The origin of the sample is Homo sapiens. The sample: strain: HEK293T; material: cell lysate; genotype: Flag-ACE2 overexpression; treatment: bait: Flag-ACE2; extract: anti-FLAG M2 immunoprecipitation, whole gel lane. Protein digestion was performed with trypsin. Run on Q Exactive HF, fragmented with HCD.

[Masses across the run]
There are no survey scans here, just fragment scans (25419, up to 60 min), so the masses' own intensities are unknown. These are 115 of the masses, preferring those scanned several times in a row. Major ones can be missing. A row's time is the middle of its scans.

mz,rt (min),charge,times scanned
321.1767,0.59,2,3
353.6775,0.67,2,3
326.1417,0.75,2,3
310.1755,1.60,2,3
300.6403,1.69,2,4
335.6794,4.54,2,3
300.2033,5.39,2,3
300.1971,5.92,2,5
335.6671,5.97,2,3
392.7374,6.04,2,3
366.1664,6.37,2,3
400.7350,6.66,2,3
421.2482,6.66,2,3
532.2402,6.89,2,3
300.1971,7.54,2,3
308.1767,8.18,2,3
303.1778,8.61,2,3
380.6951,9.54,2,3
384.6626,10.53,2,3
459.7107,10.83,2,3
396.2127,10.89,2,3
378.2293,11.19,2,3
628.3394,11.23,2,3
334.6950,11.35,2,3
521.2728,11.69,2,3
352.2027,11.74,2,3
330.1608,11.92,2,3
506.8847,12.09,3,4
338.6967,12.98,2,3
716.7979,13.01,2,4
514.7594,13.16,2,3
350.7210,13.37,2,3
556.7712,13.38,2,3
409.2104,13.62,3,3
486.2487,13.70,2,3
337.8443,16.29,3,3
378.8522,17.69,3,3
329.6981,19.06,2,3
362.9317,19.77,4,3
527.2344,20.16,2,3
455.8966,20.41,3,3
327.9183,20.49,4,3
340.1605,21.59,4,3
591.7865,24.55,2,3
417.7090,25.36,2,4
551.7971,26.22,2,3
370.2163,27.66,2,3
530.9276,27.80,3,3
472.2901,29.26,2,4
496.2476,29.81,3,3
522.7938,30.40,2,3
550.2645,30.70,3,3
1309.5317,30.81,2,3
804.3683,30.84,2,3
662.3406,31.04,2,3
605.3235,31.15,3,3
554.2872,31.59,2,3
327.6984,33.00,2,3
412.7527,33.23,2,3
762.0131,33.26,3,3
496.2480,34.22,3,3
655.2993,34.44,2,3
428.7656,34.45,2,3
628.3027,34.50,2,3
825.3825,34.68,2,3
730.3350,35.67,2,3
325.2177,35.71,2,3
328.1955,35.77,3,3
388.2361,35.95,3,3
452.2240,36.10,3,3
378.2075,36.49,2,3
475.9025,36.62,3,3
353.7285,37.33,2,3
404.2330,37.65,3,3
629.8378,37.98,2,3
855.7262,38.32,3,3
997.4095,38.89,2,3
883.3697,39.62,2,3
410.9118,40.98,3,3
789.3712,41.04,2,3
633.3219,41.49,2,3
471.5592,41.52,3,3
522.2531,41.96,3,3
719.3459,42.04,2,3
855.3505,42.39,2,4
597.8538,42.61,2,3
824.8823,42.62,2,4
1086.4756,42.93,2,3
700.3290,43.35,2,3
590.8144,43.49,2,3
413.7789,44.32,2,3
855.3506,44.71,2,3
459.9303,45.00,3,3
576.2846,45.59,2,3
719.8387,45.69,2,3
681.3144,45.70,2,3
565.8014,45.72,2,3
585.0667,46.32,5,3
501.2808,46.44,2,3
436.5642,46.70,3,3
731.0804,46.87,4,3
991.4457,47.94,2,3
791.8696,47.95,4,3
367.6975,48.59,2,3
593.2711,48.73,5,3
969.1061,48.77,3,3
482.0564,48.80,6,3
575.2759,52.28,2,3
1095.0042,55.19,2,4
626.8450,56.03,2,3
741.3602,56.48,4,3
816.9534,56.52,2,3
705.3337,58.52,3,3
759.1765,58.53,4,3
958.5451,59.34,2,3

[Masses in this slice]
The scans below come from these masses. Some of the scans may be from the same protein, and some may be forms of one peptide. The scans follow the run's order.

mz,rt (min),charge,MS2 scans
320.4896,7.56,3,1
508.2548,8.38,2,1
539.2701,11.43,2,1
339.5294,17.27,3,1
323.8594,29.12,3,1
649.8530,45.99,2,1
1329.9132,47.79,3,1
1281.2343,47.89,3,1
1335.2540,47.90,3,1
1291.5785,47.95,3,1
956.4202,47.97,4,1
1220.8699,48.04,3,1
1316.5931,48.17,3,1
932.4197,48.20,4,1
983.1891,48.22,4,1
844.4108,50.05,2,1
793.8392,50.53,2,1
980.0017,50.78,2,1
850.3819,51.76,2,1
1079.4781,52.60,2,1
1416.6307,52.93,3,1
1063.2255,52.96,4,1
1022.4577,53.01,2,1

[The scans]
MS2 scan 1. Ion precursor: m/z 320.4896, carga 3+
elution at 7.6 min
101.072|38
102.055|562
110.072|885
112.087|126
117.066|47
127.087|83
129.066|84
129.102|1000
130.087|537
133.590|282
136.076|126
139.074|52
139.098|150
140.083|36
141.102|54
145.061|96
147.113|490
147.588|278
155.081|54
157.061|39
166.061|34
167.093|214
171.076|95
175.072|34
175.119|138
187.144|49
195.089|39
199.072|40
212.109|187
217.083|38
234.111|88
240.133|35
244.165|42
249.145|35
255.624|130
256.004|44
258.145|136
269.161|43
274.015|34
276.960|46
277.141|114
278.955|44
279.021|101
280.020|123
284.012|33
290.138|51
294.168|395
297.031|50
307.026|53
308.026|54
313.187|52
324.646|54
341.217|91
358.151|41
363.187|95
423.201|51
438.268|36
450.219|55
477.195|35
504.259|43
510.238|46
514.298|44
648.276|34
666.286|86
Fragment ions:
129.102,y1-H2O
110.072,Imm-H
102.055,Imm-E
130.087,y1-NH3
147.113,y1
294.168,b2
147.588,b2++
212.109,b3++
258.145,y2-H2O
255.624,b4++
112.087,Imm-R-NH3
277.141,b2-NH3
363.187,y3
450.219,y4
324.646,y6-H2O++
139.074,b2-NH3++
290.138,b5-H2O++
510.238,b4
199.072,internal ES-H2O
157.061,internal SS-H2O
217.083,internal ES
175.072,internal SS
Best hit: RHESSSEK (prob. 0.70)
Source protein: Filaggrin (FLG, P20930), a common contaminant, if the peptide is right

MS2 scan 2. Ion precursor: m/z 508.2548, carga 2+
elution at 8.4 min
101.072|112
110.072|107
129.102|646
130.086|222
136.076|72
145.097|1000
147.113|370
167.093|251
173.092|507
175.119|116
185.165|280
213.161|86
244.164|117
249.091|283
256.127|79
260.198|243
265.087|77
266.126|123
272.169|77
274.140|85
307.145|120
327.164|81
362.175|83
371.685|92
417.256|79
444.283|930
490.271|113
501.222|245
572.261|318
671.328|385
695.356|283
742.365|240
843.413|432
Fragment ions:
145.097,a2
129.102,y1-H2O
173.092,b2
843.413,y7
671.328,y5
147.113,y1
572.261,y4
501.222,y3
742.365,y6
130.086,y1-NH3
266.126,internal AH(+57.02)
307.145,y2
110.072,Imm-H
371.685,y6++
274.140,b3
327.164,b4-H2O
256.127,b3-H2O
Best hit: TATAVAH(+57.02)C(+57.02)K (prob. 0.90)
Source protein: Small ribosomal subunit protein uS9 (RPS16, P62249)

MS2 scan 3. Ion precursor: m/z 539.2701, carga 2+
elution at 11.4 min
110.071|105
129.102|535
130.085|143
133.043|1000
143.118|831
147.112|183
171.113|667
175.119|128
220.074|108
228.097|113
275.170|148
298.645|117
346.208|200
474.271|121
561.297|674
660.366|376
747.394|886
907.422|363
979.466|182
Fragment ions:
133.043,Imm-C(cam)
747.394,y7
143.118,a2
561.297,y5
171.113,b2
129.102,y1-H2O
660.366,y6
907.422,y8
346.208,y3
147.112,y1
275.170,y2
130.085,y1-NH3
474.271,y4
Best hit: VAC(+57.02)SVSQAQK (prob. 0.99)
Source protein: Large ribosomal subunit protein uL6 (RPL9, P32969)

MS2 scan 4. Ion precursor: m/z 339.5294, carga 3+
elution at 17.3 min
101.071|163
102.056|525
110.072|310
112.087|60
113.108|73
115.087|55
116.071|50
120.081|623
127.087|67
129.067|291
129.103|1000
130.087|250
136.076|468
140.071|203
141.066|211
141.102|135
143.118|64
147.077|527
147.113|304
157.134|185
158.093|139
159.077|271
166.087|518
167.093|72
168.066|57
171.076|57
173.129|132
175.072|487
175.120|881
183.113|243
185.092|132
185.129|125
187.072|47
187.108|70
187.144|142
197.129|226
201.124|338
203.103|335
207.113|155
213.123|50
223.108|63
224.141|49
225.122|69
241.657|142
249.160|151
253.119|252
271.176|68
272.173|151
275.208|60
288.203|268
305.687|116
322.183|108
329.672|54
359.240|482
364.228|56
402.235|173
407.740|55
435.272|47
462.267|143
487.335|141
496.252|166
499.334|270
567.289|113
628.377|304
Fragment ions:
175.120,y1
359.240,y3
203.103,b2
158.093,y1-NH3
185.092,b2-H2O
112.087,Imm-R-NH3
364.228,y7++
407.740,y8++
Best hit: TTSISPALAR (prob. 0.65); else SLENITALR (prob. 0.10)
Source protein: TRAF2 and NCK-interacting protein kinase (TNIK, Q9UKE5), if the peptide is right

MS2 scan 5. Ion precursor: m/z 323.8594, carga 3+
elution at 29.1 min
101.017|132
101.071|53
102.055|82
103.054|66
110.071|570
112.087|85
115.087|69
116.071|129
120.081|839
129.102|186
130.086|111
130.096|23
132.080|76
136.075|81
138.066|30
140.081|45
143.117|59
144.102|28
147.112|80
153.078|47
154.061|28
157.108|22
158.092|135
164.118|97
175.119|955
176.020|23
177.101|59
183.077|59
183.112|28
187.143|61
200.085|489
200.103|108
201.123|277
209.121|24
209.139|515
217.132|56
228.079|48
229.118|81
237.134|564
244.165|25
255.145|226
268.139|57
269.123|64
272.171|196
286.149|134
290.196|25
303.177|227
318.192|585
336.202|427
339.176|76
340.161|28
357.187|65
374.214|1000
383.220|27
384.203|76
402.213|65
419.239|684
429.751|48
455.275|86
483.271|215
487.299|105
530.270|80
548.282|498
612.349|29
Fragment ions:
374.214,y3
175.119,y1
120.081,Imm-F
318.192,b3-H2O
110.071,Imm-H
237.134,b2
209.139,a2
336.202,b3
303.177,y2
483.271,b4
158.092,y1-NH3
286.149,y2-NH3
200.103,internal AQ
487.299,y4
455.275,a4
112.087,Imm-R-NH3
357.187,y3-NH3
101.071,Imm-Q
157.108,y1-H2O
Best hit: HVVFIAQR (prob. 0.99)
Source protein: Small ribosomal subunit protein eS7 (RPS7, P62081)

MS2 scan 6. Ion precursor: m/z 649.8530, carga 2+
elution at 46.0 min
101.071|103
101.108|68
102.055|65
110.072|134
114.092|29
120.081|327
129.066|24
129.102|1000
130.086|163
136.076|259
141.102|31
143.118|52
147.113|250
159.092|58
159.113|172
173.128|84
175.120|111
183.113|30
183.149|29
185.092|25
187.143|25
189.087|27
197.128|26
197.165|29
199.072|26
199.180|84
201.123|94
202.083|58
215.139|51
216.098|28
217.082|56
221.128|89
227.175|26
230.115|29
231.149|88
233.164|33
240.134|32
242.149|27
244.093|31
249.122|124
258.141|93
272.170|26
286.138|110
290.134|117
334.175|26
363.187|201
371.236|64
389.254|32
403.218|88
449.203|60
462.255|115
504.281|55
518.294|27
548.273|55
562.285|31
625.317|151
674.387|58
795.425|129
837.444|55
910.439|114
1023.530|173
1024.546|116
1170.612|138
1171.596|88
Fragment ions:
129.102,y1-H2O
120.081,Imm-F
136.076,Imm-Y
147.113,y1
363.187,y3
1023.530,y9
130.086,y1-NH3
625.317,y5
1170.612,y10
795.425,y7
462.255,y4
286.138,internal LDG
258.141,y2-H2O
101.108,a1
102.055,Imm-E
449.203,internal DGIY
674.387,b6
837.444,b7
504.281,b4
389.254,b3
334.175,internal GIY
Best hit: KFLDGIYVSEK (prob. 0.99)
Source protein: Large ribosomal subunit protein uL6 (RPL9, P32969)

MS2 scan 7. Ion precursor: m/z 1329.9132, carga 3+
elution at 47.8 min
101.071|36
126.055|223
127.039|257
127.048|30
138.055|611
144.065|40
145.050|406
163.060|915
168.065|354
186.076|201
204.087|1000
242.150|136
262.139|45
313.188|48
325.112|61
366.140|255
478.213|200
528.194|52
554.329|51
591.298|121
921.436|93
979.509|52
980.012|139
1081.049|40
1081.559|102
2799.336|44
Fragment ions:
204.087,ox HexNAc
138.055,ox HexNAc fragment
168.065,ox HexNAc-2H2O
366.140,ox HexHexNAc
186.076,ox HexNAc-H2O
478.213,y4
242.150,b2
591.298,y5
1081.559,Y1++ isotope
528.194,ox Hex2HexNAc
979.509,Y0++
554.329,b5
313.188,internal LQA
262.139,y2
1081.049,Y1++
144.065,ox HexNAc fragment
101.071,Imm-Q
Best hit: LQLQALQQNGSSVLSEDK plus an N-glycan near 2029 Da; its composition is open, taking the precursor as the M+1 isotope peak (prob. 0.90)
Source protein: Angiotensin-converting enzyme 2 (ACE2, Q9BYF1)

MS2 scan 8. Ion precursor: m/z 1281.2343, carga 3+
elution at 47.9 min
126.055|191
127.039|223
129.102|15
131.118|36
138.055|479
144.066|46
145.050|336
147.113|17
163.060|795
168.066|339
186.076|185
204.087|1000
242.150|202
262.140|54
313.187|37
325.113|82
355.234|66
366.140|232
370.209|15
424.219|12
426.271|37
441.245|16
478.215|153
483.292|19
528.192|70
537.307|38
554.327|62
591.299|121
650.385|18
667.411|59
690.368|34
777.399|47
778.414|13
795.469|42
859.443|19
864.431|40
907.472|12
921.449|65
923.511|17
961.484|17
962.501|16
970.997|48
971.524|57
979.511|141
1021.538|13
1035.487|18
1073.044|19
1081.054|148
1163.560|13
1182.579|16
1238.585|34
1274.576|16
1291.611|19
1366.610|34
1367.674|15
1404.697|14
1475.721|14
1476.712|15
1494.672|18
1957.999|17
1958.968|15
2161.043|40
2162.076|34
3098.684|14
Fragment ions:
204.087,ox HexNAc
138.055,ox HexNAc fragment
168.066,ox HexNAc-2H2O
366.140,ox HexHexNAc
242.150,b2
186.076,ox HexNAc-H2O
478.215,y4
1081.054,Y1++
979.511,Y0++
591.299,y5
528.192,ox Hex2HexNAc
355.234,b3
921.449,y9
554.327,b5
667.411,b6
262.140,y2
777.399,y7
144.066,ox HexNAc fragment
795.469,b7
864.431,y8
537.307,b5-NH3
426.271,internal LQAL
313.187,internal LQA
690.368,y6
483.292,b4
1291.611,y12
1035.487,y10
650.385,b6-NH3
147.113,y1
441.245,internal QLQA
1274.576,y12-NH3
370.209,internal QLQ
1476.712,y14 isotope
129.102,y1-H2O
1475.721,y14
1404.697,y13
1163.560,y11
Best hit: LQLQALQQNGSSVLSEDK carrying about 1882 Da of N-glycan of unsettled composition, taking the precursor as the M+2 isotope peak (prob. 0.90)
Source protein: Angiotensin-converting enzyme 2 (ACE2, Q9BYF1)

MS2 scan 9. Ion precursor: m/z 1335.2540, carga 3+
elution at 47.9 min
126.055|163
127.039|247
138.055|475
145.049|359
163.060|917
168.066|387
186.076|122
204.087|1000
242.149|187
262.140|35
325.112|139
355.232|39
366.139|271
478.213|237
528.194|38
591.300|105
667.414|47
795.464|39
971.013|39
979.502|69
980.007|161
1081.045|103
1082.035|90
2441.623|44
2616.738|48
Fragment ions:
204.087,ox HexNAc
138.055,ox HexNAc fragment
168.066,ox HexNAc-2H2O
366.139,ox HexHexNAc
478.213,y4
242.149,b2
980.007,Y0++ isotope
186.076,ox HexNAc-H2O
591.300,y5
1081.045,Y1++
979.502,Y0++
667.414,b6
795.464,b7
355.232,b3
528.194,ox Hex2HexNAc
262.140,y2
Best hit: LQLQALQQNGSSVLSEDK plus an N-glycan near 2044 Da; its composition is open, taking the precursor as the M+2 isotope peak (prob. 0.90)
Source protein: Angiotensin-converting enzyme 2 (ACE2, Q9BYF1)

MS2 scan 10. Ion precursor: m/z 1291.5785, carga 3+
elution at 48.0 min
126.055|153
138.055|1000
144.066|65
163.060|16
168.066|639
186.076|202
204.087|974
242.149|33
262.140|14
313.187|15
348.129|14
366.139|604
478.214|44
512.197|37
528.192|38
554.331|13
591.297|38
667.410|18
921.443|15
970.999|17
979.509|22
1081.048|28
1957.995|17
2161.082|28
Fragment ions:
138.055,ox HexNAc fragment
204.087,ox HexNAc
168.066,ox HexNAc-2H2O
366.139,ox HexHexNAc
186.076,ox HexNAc-H2O
144.066,ox HexNAc fragment
478.214,y4
591.297,y5
528.192,ox Hex2HexNAc
512.197,ox HexHexNAcFuc
242.149,b2
1081.048,Y1++
2161.082,Y1
979.509,Y0++
667.410,b6
1957.995,Y0
921.443,y9
313.187,internal LQA
262.140,y2
554.331,b5
Best hit: LQLQALQQNGSSVLSEDK plus an N-glycan near 1915 Da; its composition is open (prob. 0.90)
Source protein: Angiotensin-converting enzyme 2 (ACE2, Q9BYF1)

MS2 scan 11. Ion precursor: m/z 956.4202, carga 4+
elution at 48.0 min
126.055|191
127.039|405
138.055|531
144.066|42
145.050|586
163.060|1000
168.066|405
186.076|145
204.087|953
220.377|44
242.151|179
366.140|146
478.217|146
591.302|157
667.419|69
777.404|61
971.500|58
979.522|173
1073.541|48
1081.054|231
Fragment ions:
204.087,ox HexNAc
138.055,ox HexNAc fragment
168.066,ox HexNAc-2H2O
1081.054,Y1++
242.151,b2
979.522,Y0++
591.302,y5
478.217,y4
366.140,ox HexHexNAc
186.076,ox HexNAc-H2O
667.419,b6
777.404,y7
144.066,ox HexNAc fragment
Best hit: LQLQALQQN(+1864.63)GSSVLSEDK (prob. 0.90)
Source protein: Angiotensin-converting enzyme 2 (ACE2, Q9BYF1)

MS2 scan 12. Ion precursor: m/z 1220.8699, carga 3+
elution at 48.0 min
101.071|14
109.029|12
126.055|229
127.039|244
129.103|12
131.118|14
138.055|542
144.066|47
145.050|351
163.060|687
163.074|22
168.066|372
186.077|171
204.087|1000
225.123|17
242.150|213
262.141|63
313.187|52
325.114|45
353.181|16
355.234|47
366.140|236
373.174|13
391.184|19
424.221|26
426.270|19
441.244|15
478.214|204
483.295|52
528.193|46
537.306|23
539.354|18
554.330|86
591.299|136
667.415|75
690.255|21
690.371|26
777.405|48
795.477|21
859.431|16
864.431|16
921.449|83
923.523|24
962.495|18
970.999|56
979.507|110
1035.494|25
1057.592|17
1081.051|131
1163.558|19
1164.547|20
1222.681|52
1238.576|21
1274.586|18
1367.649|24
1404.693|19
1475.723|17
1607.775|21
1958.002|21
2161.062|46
Fragment ions:
204.087,ox HexNAc
138.055,ox HexNAc fragment
168.066,ox HexNAc-2H2O
366.140,ox HexHexNAc
242.150,b2
478.214,y4
186.077,ox HexNAc-H2O
591.299,y5
1081.051,Y1++
979.507,Y0++
554.330,b5
921.449,y9
667.415,b6
262.141,y2
483.295,b4
313.187,internal LQA
777.405,y7
144.066,ox HexNAc fragment
355.234,b3
528.193,ox Hex2HexNAc
2161.062,Y1
690.371,y6
1035.494,y10
923.523,b8
537.306,b5-NH3
795.477,b7
1958.002,Y0
1163.558,y11
1404.693,y13
426.270,internal LQAL
391.184,y3
1274.586,y12-NH3
1475.723,y14
225.123,b2-NH3
864.431,y8
441.244,internal QLQA
101.071,Imm-Q
373.174,y3-H2O
129.103,y1-H2O
Best hit: LQLQALQQN(+1702.58)GSSVLSEDK (prob. 0.90)
Source protein: Angiotensin-converting enzyme 2 (ACE2, Q9BYF1)

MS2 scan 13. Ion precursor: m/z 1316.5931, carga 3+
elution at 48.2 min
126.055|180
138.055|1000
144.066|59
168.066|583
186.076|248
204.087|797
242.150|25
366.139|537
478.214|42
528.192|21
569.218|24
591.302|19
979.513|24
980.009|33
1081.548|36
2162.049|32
Fragment ions: nothing assigned
Best hit: no peptide assigned

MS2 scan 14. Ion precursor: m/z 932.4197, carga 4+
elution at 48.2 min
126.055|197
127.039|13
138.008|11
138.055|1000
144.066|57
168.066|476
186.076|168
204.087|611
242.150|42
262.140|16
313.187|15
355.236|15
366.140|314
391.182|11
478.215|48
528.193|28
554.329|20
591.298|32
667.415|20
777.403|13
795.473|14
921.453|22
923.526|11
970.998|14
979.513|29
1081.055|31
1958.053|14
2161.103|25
Fragment ions:
138.055,ox HexNAc fragment
204.087,ox HexNAc
168.066,ox HexNAc-2H2O
366.140,ox HexHexNAc
186.076,ox HexNAc-H2O
144.066,ox HexNAc fragment
478.215,y4
242.150,b2
591.298,y5
1081.055,Y1++
979.513,Y0++
528.193,ox Hex2HexNAc
2161.103,Y1
921.453,y9
667.415,b6
554.329,b5
262.140,y2
313.187,internal LQA
355.236,b3
795.473,b7
777.403,y7
923.526,b8
391.182,y3
Best hit: LQLQALQQNGSSVLSEDK plus an N-glycan near 1769 Da; its composition is open (prob. 0.90)
Source protein: Angiotensin-converting enzyme 2 (ACE2, Q9BYF1)

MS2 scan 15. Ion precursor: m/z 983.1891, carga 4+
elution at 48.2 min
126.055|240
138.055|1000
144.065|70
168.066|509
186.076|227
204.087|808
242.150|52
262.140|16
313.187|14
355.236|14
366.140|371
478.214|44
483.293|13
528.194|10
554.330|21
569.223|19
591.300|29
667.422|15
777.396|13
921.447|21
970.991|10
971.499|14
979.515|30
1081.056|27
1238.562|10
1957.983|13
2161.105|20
Fragment ions:
138.055,ox HexNAc fragment
204.087,ox HexNAc
168.066,ox HexNAc-2H2O
366.140,ox HexHexNAc
186.076,ox HexNAc-H2O
144.065,ox HexNAc fragment
242.150,b2
478.214,y4
979.515,Y0++
591.300,y5
1081.056,Y1++
554.330,b5
921.447,y9
2161.105,Y1
262.140,y2
667.422,b6
355.236,b3
313.187,internal LQA
777.396,y7
483.293,b4
528.194,ox Hex2HexNAc
Best hit: LQLQALQQNGSSVLSEDK plus an N-glycan near 1972 Da; its composition is open (prob. 0.90)
Source protein: Angiotensin-converting enzyme 2 (ACE2, Q9BYF1)

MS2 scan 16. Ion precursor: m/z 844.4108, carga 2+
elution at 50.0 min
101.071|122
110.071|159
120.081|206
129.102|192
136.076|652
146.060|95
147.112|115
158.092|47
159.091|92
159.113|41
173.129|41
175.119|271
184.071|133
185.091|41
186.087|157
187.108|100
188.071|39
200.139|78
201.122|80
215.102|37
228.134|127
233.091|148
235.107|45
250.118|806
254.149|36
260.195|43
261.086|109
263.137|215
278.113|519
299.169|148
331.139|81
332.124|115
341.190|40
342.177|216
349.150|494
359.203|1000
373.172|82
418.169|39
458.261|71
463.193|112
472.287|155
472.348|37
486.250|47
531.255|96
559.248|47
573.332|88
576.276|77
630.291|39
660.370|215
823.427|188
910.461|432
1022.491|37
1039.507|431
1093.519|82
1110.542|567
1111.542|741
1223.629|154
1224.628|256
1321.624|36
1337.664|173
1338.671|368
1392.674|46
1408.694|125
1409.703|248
Fragment ions: nothing assigned
Best hit: unknown

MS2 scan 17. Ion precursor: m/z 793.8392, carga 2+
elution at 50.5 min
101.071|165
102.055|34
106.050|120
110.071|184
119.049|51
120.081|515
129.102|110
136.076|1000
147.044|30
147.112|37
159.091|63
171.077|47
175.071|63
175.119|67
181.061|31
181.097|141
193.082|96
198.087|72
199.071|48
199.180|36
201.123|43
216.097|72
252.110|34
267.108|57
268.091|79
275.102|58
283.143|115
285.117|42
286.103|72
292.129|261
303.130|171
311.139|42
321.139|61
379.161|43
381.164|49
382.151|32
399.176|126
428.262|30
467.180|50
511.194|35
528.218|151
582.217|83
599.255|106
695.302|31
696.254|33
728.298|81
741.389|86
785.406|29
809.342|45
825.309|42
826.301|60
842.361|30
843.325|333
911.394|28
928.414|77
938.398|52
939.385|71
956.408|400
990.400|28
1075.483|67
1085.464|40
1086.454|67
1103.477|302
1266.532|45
Fragment ions:
136.076,Imm-Y
120.081,Imm-F
956.408,b8
843.325,b7
1103.477,b9
292.129,internal YQ
110.071,Imm-H
303.130,y3-H2O
101.071,Imm-Q
528.218,b4
399.176,b3
106.050,y1
283.143,internal FY-CO
599.255,b5
193.082,y2
728.298,b6
928.414,a8
216.097,internal QS
198.087,internal QS-H2O
939.385,b8-NH3
1086.454,b9-NH3
1075.483,a9
175.071,y2-H2O
321.139,y3
826.301,b7-NH3
267.108,internal HE
938.398,b8-H2O
467.180,y4-NH3
381.164,b3-H2O
1266.532,b10
379.161,internal YQS
311.139,internal FY
825.309,b7-H2O
1085.464,b9-H2O
511.194,b4-NH3
252.110,internal NH
102.055,Imm-E
382.151,b3-NH3
842.361,y7-NH3
Best hit: FNHEAEDLFYQSS (prob. 0.99)
Source protein: Angiotensin-converting enzyme 2 (ACE2, Q9BYF1)

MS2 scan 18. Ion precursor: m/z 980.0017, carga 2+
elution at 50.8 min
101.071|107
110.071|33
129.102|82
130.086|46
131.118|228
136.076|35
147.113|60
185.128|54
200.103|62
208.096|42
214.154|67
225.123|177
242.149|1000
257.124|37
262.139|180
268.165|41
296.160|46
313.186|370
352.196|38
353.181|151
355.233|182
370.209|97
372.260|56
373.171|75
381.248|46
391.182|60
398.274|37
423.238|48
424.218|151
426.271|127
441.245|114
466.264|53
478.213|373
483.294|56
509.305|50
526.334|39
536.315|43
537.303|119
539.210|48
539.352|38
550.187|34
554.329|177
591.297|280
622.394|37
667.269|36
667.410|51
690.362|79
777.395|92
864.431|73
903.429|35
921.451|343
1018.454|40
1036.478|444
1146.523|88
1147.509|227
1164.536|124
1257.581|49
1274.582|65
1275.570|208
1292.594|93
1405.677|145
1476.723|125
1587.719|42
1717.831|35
Fragment ions:
242.149,b2
1036.478,y10
478.213,y4
313.186,internal LQA
921.451,y9
591.297,y5
1147.509,y11-NH3
1275.570,y12-NH3
355.233,b3
262.139,y2
554.329,b5
225.123,b2-NH3
1405.677,y13
426.271,internal LQAL
1476.723,y14
1164.536,y11
537.303,b5-NH3
441.245,internal QLQA
101.071,Imm-Q
370.209,internal QLQ
1292.594,y12
777.395,y7
1146.523,y11-H2O
129.102,y1-H2O
690.362,y6
373.171,y3-H2O
864.431,y8
214.154,a2
1274.582,y12-H2O
200.103,internal QA
391.182,y3
147.113,y1
483.294,b4
185.128,internal AL
466.264,b4-NH3
667.410,b6
130.086,y1-NH3
536.315,b5-H2O
526.334,a5
257.124,internal QQ
Best hit: LQLQALQQN(+0.98)GSSVLSEDK (prob. 0.99)
Source protein: Angiotensin-converting enzyme 2 (ACE2, Q9BYF1)

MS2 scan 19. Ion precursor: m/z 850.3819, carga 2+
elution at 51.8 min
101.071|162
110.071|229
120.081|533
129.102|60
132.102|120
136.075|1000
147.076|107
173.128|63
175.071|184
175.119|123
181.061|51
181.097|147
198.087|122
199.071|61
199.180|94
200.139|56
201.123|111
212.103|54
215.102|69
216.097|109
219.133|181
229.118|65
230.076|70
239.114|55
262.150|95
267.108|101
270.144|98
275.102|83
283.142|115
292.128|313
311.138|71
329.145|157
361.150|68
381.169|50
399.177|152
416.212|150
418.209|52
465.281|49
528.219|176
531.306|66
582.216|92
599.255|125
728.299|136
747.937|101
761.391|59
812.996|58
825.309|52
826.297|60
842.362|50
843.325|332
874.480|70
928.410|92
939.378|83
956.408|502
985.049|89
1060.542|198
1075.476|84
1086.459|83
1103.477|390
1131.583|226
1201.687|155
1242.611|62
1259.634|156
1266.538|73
Against scan 17, this peptide measures about 113.09 Da heavier. The peaks in common include scan 17's b3, b4, b5, b6, b7, b8, b9 and b10. Shifted by that mass: scan 17's y1 to 219.133 (y2 here).
Fragment ions:
136.075,Imm-Y
120.081,Imm-F
956.408,b8
1103.477,b9
843.325,b7
292.128,internal YQ
110.071,Imm-H
175.071,internal SS
219.133,y2
528.219,b4
101.071,Imm-Q
399.177,b3
416.212,y4-H2O
728.299,b6
599.255,b5
198.087,internal QS-H2O
132.102,y1
283.142,internal FY-CO
201.123,y2-H2O
216.097,internal QS
147.076,internal SS-CO
267.108,internal HE
928.410,a8
1075.476,a9
1086.459,b9-NH3
939.378,b8-NH3
1266.538,b10
311.138,internal FY
229.118,internal DL
826.297,b7-NH3
239.114,internal HE-CO
825.309,b7-H2O
381.169,b3-H2O
Best hit: FNHEAEDLFYQSSL (prob. 0.99)
Source protein: Angiotensin-converting enzyme 2 (ACE2, Q9BYF1)

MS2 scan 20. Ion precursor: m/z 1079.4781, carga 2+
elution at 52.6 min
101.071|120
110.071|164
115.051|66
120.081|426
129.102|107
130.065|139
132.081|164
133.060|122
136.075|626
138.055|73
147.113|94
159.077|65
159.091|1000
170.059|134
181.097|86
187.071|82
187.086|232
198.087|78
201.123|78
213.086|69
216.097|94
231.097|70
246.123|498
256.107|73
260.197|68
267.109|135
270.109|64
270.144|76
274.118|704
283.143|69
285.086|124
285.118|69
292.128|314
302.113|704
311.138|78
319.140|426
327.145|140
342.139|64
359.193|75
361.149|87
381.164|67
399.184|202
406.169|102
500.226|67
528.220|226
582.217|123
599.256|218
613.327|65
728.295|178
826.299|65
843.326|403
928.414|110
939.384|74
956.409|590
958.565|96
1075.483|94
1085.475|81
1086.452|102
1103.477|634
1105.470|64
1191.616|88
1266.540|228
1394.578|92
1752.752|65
Against scan 19, the neutral mass is about 458.19 Da heavier. The peaks in common include that scan's b4, b5, b6, b7, b8, b9 and b10.
Fragment ions:
159.091,Imm-W
302.113,y2-NH3
274.118,internal SW
1103.477,b9
136.075,Imm-Y
956.409,b8
246.123,internal SW-CO
120.081,Imm-F
319.140,y2
843.326,b7
292.128,internal YQ
1266.540,b10
528.220,b4
599.256,b5
728.295,b6
110.071,Imm-H
267.109,internal HE
133.060,y1
101.071,Imm-Q
928.414,a8
1086.452,b9-NH3
406.169,y3
216.097,internal QS
1075.483,a9
1085.475,b9-H2O
311.138,internal FY
198.087,internal QS-H2O
201.123,internal SL
359.193,internal SSLA
939.384,b8-NH3
256.107,internal SW-H2O
283.143,internal FY-CO
381.164,b3-H2O
500.226,a4
115.051,y1-H2O
826.299,b7-NH3
159.077,internal AS
Best hit: FNHEAEDLFYQSSLASWN (prob. 0.99)
Source protein: Angiotensin-converting enzyme 2 (ACE2, Q9BYF1)

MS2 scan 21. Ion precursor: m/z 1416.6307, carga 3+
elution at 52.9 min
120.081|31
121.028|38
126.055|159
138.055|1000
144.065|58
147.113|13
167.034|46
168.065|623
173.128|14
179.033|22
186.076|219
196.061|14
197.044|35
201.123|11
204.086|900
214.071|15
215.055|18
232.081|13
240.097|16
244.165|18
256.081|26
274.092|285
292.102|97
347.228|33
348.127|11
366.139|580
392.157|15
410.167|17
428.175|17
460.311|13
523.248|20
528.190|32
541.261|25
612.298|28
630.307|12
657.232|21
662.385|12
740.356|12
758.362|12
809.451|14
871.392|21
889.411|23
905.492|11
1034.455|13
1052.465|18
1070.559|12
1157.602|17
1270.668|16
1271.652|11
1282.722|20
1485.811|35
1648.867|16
Fragment ions: nothing assigned
Best hit: unidentified

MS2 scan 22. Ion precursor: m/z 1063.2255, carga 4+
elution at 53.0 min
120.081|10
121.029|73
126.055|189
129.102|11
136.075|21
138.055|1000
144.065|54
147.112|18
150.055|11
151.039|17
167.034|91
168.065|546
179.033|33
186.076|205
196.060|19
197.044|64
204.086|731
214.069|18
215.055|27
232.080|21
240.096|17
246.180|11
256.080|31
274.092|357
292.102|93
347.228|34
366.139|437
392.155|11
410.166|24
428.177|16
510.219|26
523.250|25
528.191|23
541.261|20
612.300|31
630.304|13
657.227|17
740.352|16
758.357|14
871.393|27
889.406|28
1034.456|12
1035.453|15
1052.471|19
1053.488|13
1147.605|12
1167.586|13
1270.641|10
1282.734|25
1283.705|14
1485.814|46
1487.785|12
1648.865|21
Fragment ions: nothing assigned
Best hit: unidentified

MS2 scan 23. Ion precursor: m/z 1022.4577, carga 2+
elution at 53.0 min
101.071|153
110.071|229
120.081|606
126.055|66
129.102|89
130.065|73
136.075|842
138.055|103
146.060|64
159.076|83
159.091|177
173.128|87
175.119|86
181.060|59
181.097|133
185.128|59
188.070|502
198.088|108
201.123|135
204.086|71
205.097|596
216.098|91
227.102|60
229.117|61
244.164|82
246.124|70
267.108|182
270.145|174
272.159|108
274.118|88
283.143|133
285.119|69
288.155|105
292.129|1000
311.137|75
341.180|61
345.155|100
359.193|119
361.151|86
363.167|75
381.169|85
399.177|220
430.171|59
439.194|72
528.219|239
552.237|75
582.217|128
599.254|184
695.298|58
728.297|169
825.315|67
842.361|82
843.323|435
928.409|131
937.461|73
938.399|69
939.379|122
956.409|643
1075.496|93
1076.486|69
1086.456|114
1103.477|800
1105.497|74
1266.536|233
Against scan 20, the neutral mass is about 114.04 Da lighter. The peaks in common include that scan's b4, b5, b6, b7, b8, b9 and b10. Shifted by that mass: that scan's y2 to 205.097 (y1 here), y3 to 292.129 (y2 here).
Fragment ions:
292.129,y2
136.075,Imm-Y
1103.477,b9
956.409,b8
120.081,Imm-F
205.097,y1
843.323,b7
528.219,b4
1266.536,b10
110.071,Imm-H
399.177,b3
599.254,b5
267.108,internal HE
159.091,Imm-W
270.145,internal SSL-H2O
728.297,b6
101.071,Imm-Q
201.123,internal SL
283.143,internal FY-CO
928.409,a8
939.379,b8-NH3
359.193,internal SSLA
1086.456,b9-NH3
272.159,internal SLA
198.088,internal QS-H2O
288.155,internal SSL
345.155,y3-H2O
216.098,internal QS
274.118,y2-H2O
173.128,internal SL-CO
381.169,b3-H2O
159.076,internal AS
311.137,internal FY
552.237,b9++
363.167,y3
439.194,internal FYQ
938.399,b8-H2O
825.315,b7-H2O
229.117,internal DL
185.128,internal LA
Best hit: FNHEAEDLFYQSSLASW (prob. 0.99)
Source protein: Angiotensin-converting enzyme 2 (ACE2, Q9BYF1)

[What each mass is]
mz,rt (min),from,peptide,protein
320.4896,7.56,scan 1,RHESSSEK (uncertain),"FLG, a contaminant, if the peptide is right"
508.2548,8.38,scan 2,TATAVAH(+57.02)C(+57.02)K,RPS16
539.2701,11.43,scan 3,VAC(+57.02)SVSQAQK,RPL9
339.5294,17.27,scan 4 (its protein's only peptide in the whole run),TTSISPALAR (uncertain),"TNIK, if the peptide is right (rests on one peptide)"
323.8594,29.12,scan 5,HVVFIAQR,RPS7
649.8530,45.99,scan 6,KFLDGIYVSEK,RPL9
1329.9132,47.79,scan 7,"LQLQALQQNGSSVLSEDK plus an N-glycan near 2029 Da; its composition is open, taking the precursor as the M+1 isotope peak",ACE2
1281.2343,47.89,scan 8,"LQLQALQQNGSSVLSEDK carrying about 1882 Da of N-glycan of unsettled composition, taking the precursor as the M+2 isotope peak",ACE2
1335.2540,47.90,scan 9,"LQLQALQQNGSSVLSEDK plus an N-glycan near 2044 Da; its composition is open, taking the precursor as the M+2 isotope peak",ACE2
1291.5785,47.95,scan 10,LQLQALQQNGSSVLSEDK plus an N-glycan near 1915 Da; its composition is open,ACE2
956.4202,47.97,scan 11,LQLQALQQN(+1864.63)GSSVLSEDK,ACE2
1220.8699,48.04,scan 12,LQLQALQQN(+1702.58)GSSVLSEDK,ACE2
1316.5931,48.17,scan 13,unlabelled,-
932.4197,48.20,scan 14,LQLQALQQNGSSVLSEDK carrying about 1769 Da of N-glycan of unsettled composition,ACE2
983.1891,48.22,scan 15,"LQLQALQQNGSSVLSEDK with an N-glycan of about 1972 Da, composition not settled",ACE2
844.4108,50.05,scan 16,unlabelled,-
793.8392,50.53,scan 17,FNHEAEDLFYQSS,ACE2
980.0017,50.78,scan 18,LQLQALQQN(+0.98)GSSVLSEDK,ACE2
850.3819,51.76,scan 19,FNHEAEDLFYQSSL,ACE2
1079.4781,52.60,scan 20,FNHEAEDLFYQSSLASWN,ACE2
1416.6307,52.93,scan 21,unlabelled,-
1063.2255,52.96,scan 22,unlabelled,-
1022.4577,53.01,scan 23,FNHEAEDLFYQSSLASW,ACE2

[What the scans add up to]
- Scans 3 and 6: 2 peptides of Large ribosomal subunit protein uL6 (RPL9, P32969). These scans cover residues 132-141 and 174-184 of its 192 residues.
- Scans 7, 8, 9, 10, 11, 12, 14, 15, 17, 18, 19, 20 and 23: 5 peptides of Angiotensin-converting enzyme 2 (ACE2, Q9BYF1). These scans cover residues 32-49 and 95-112 of its 805 residues.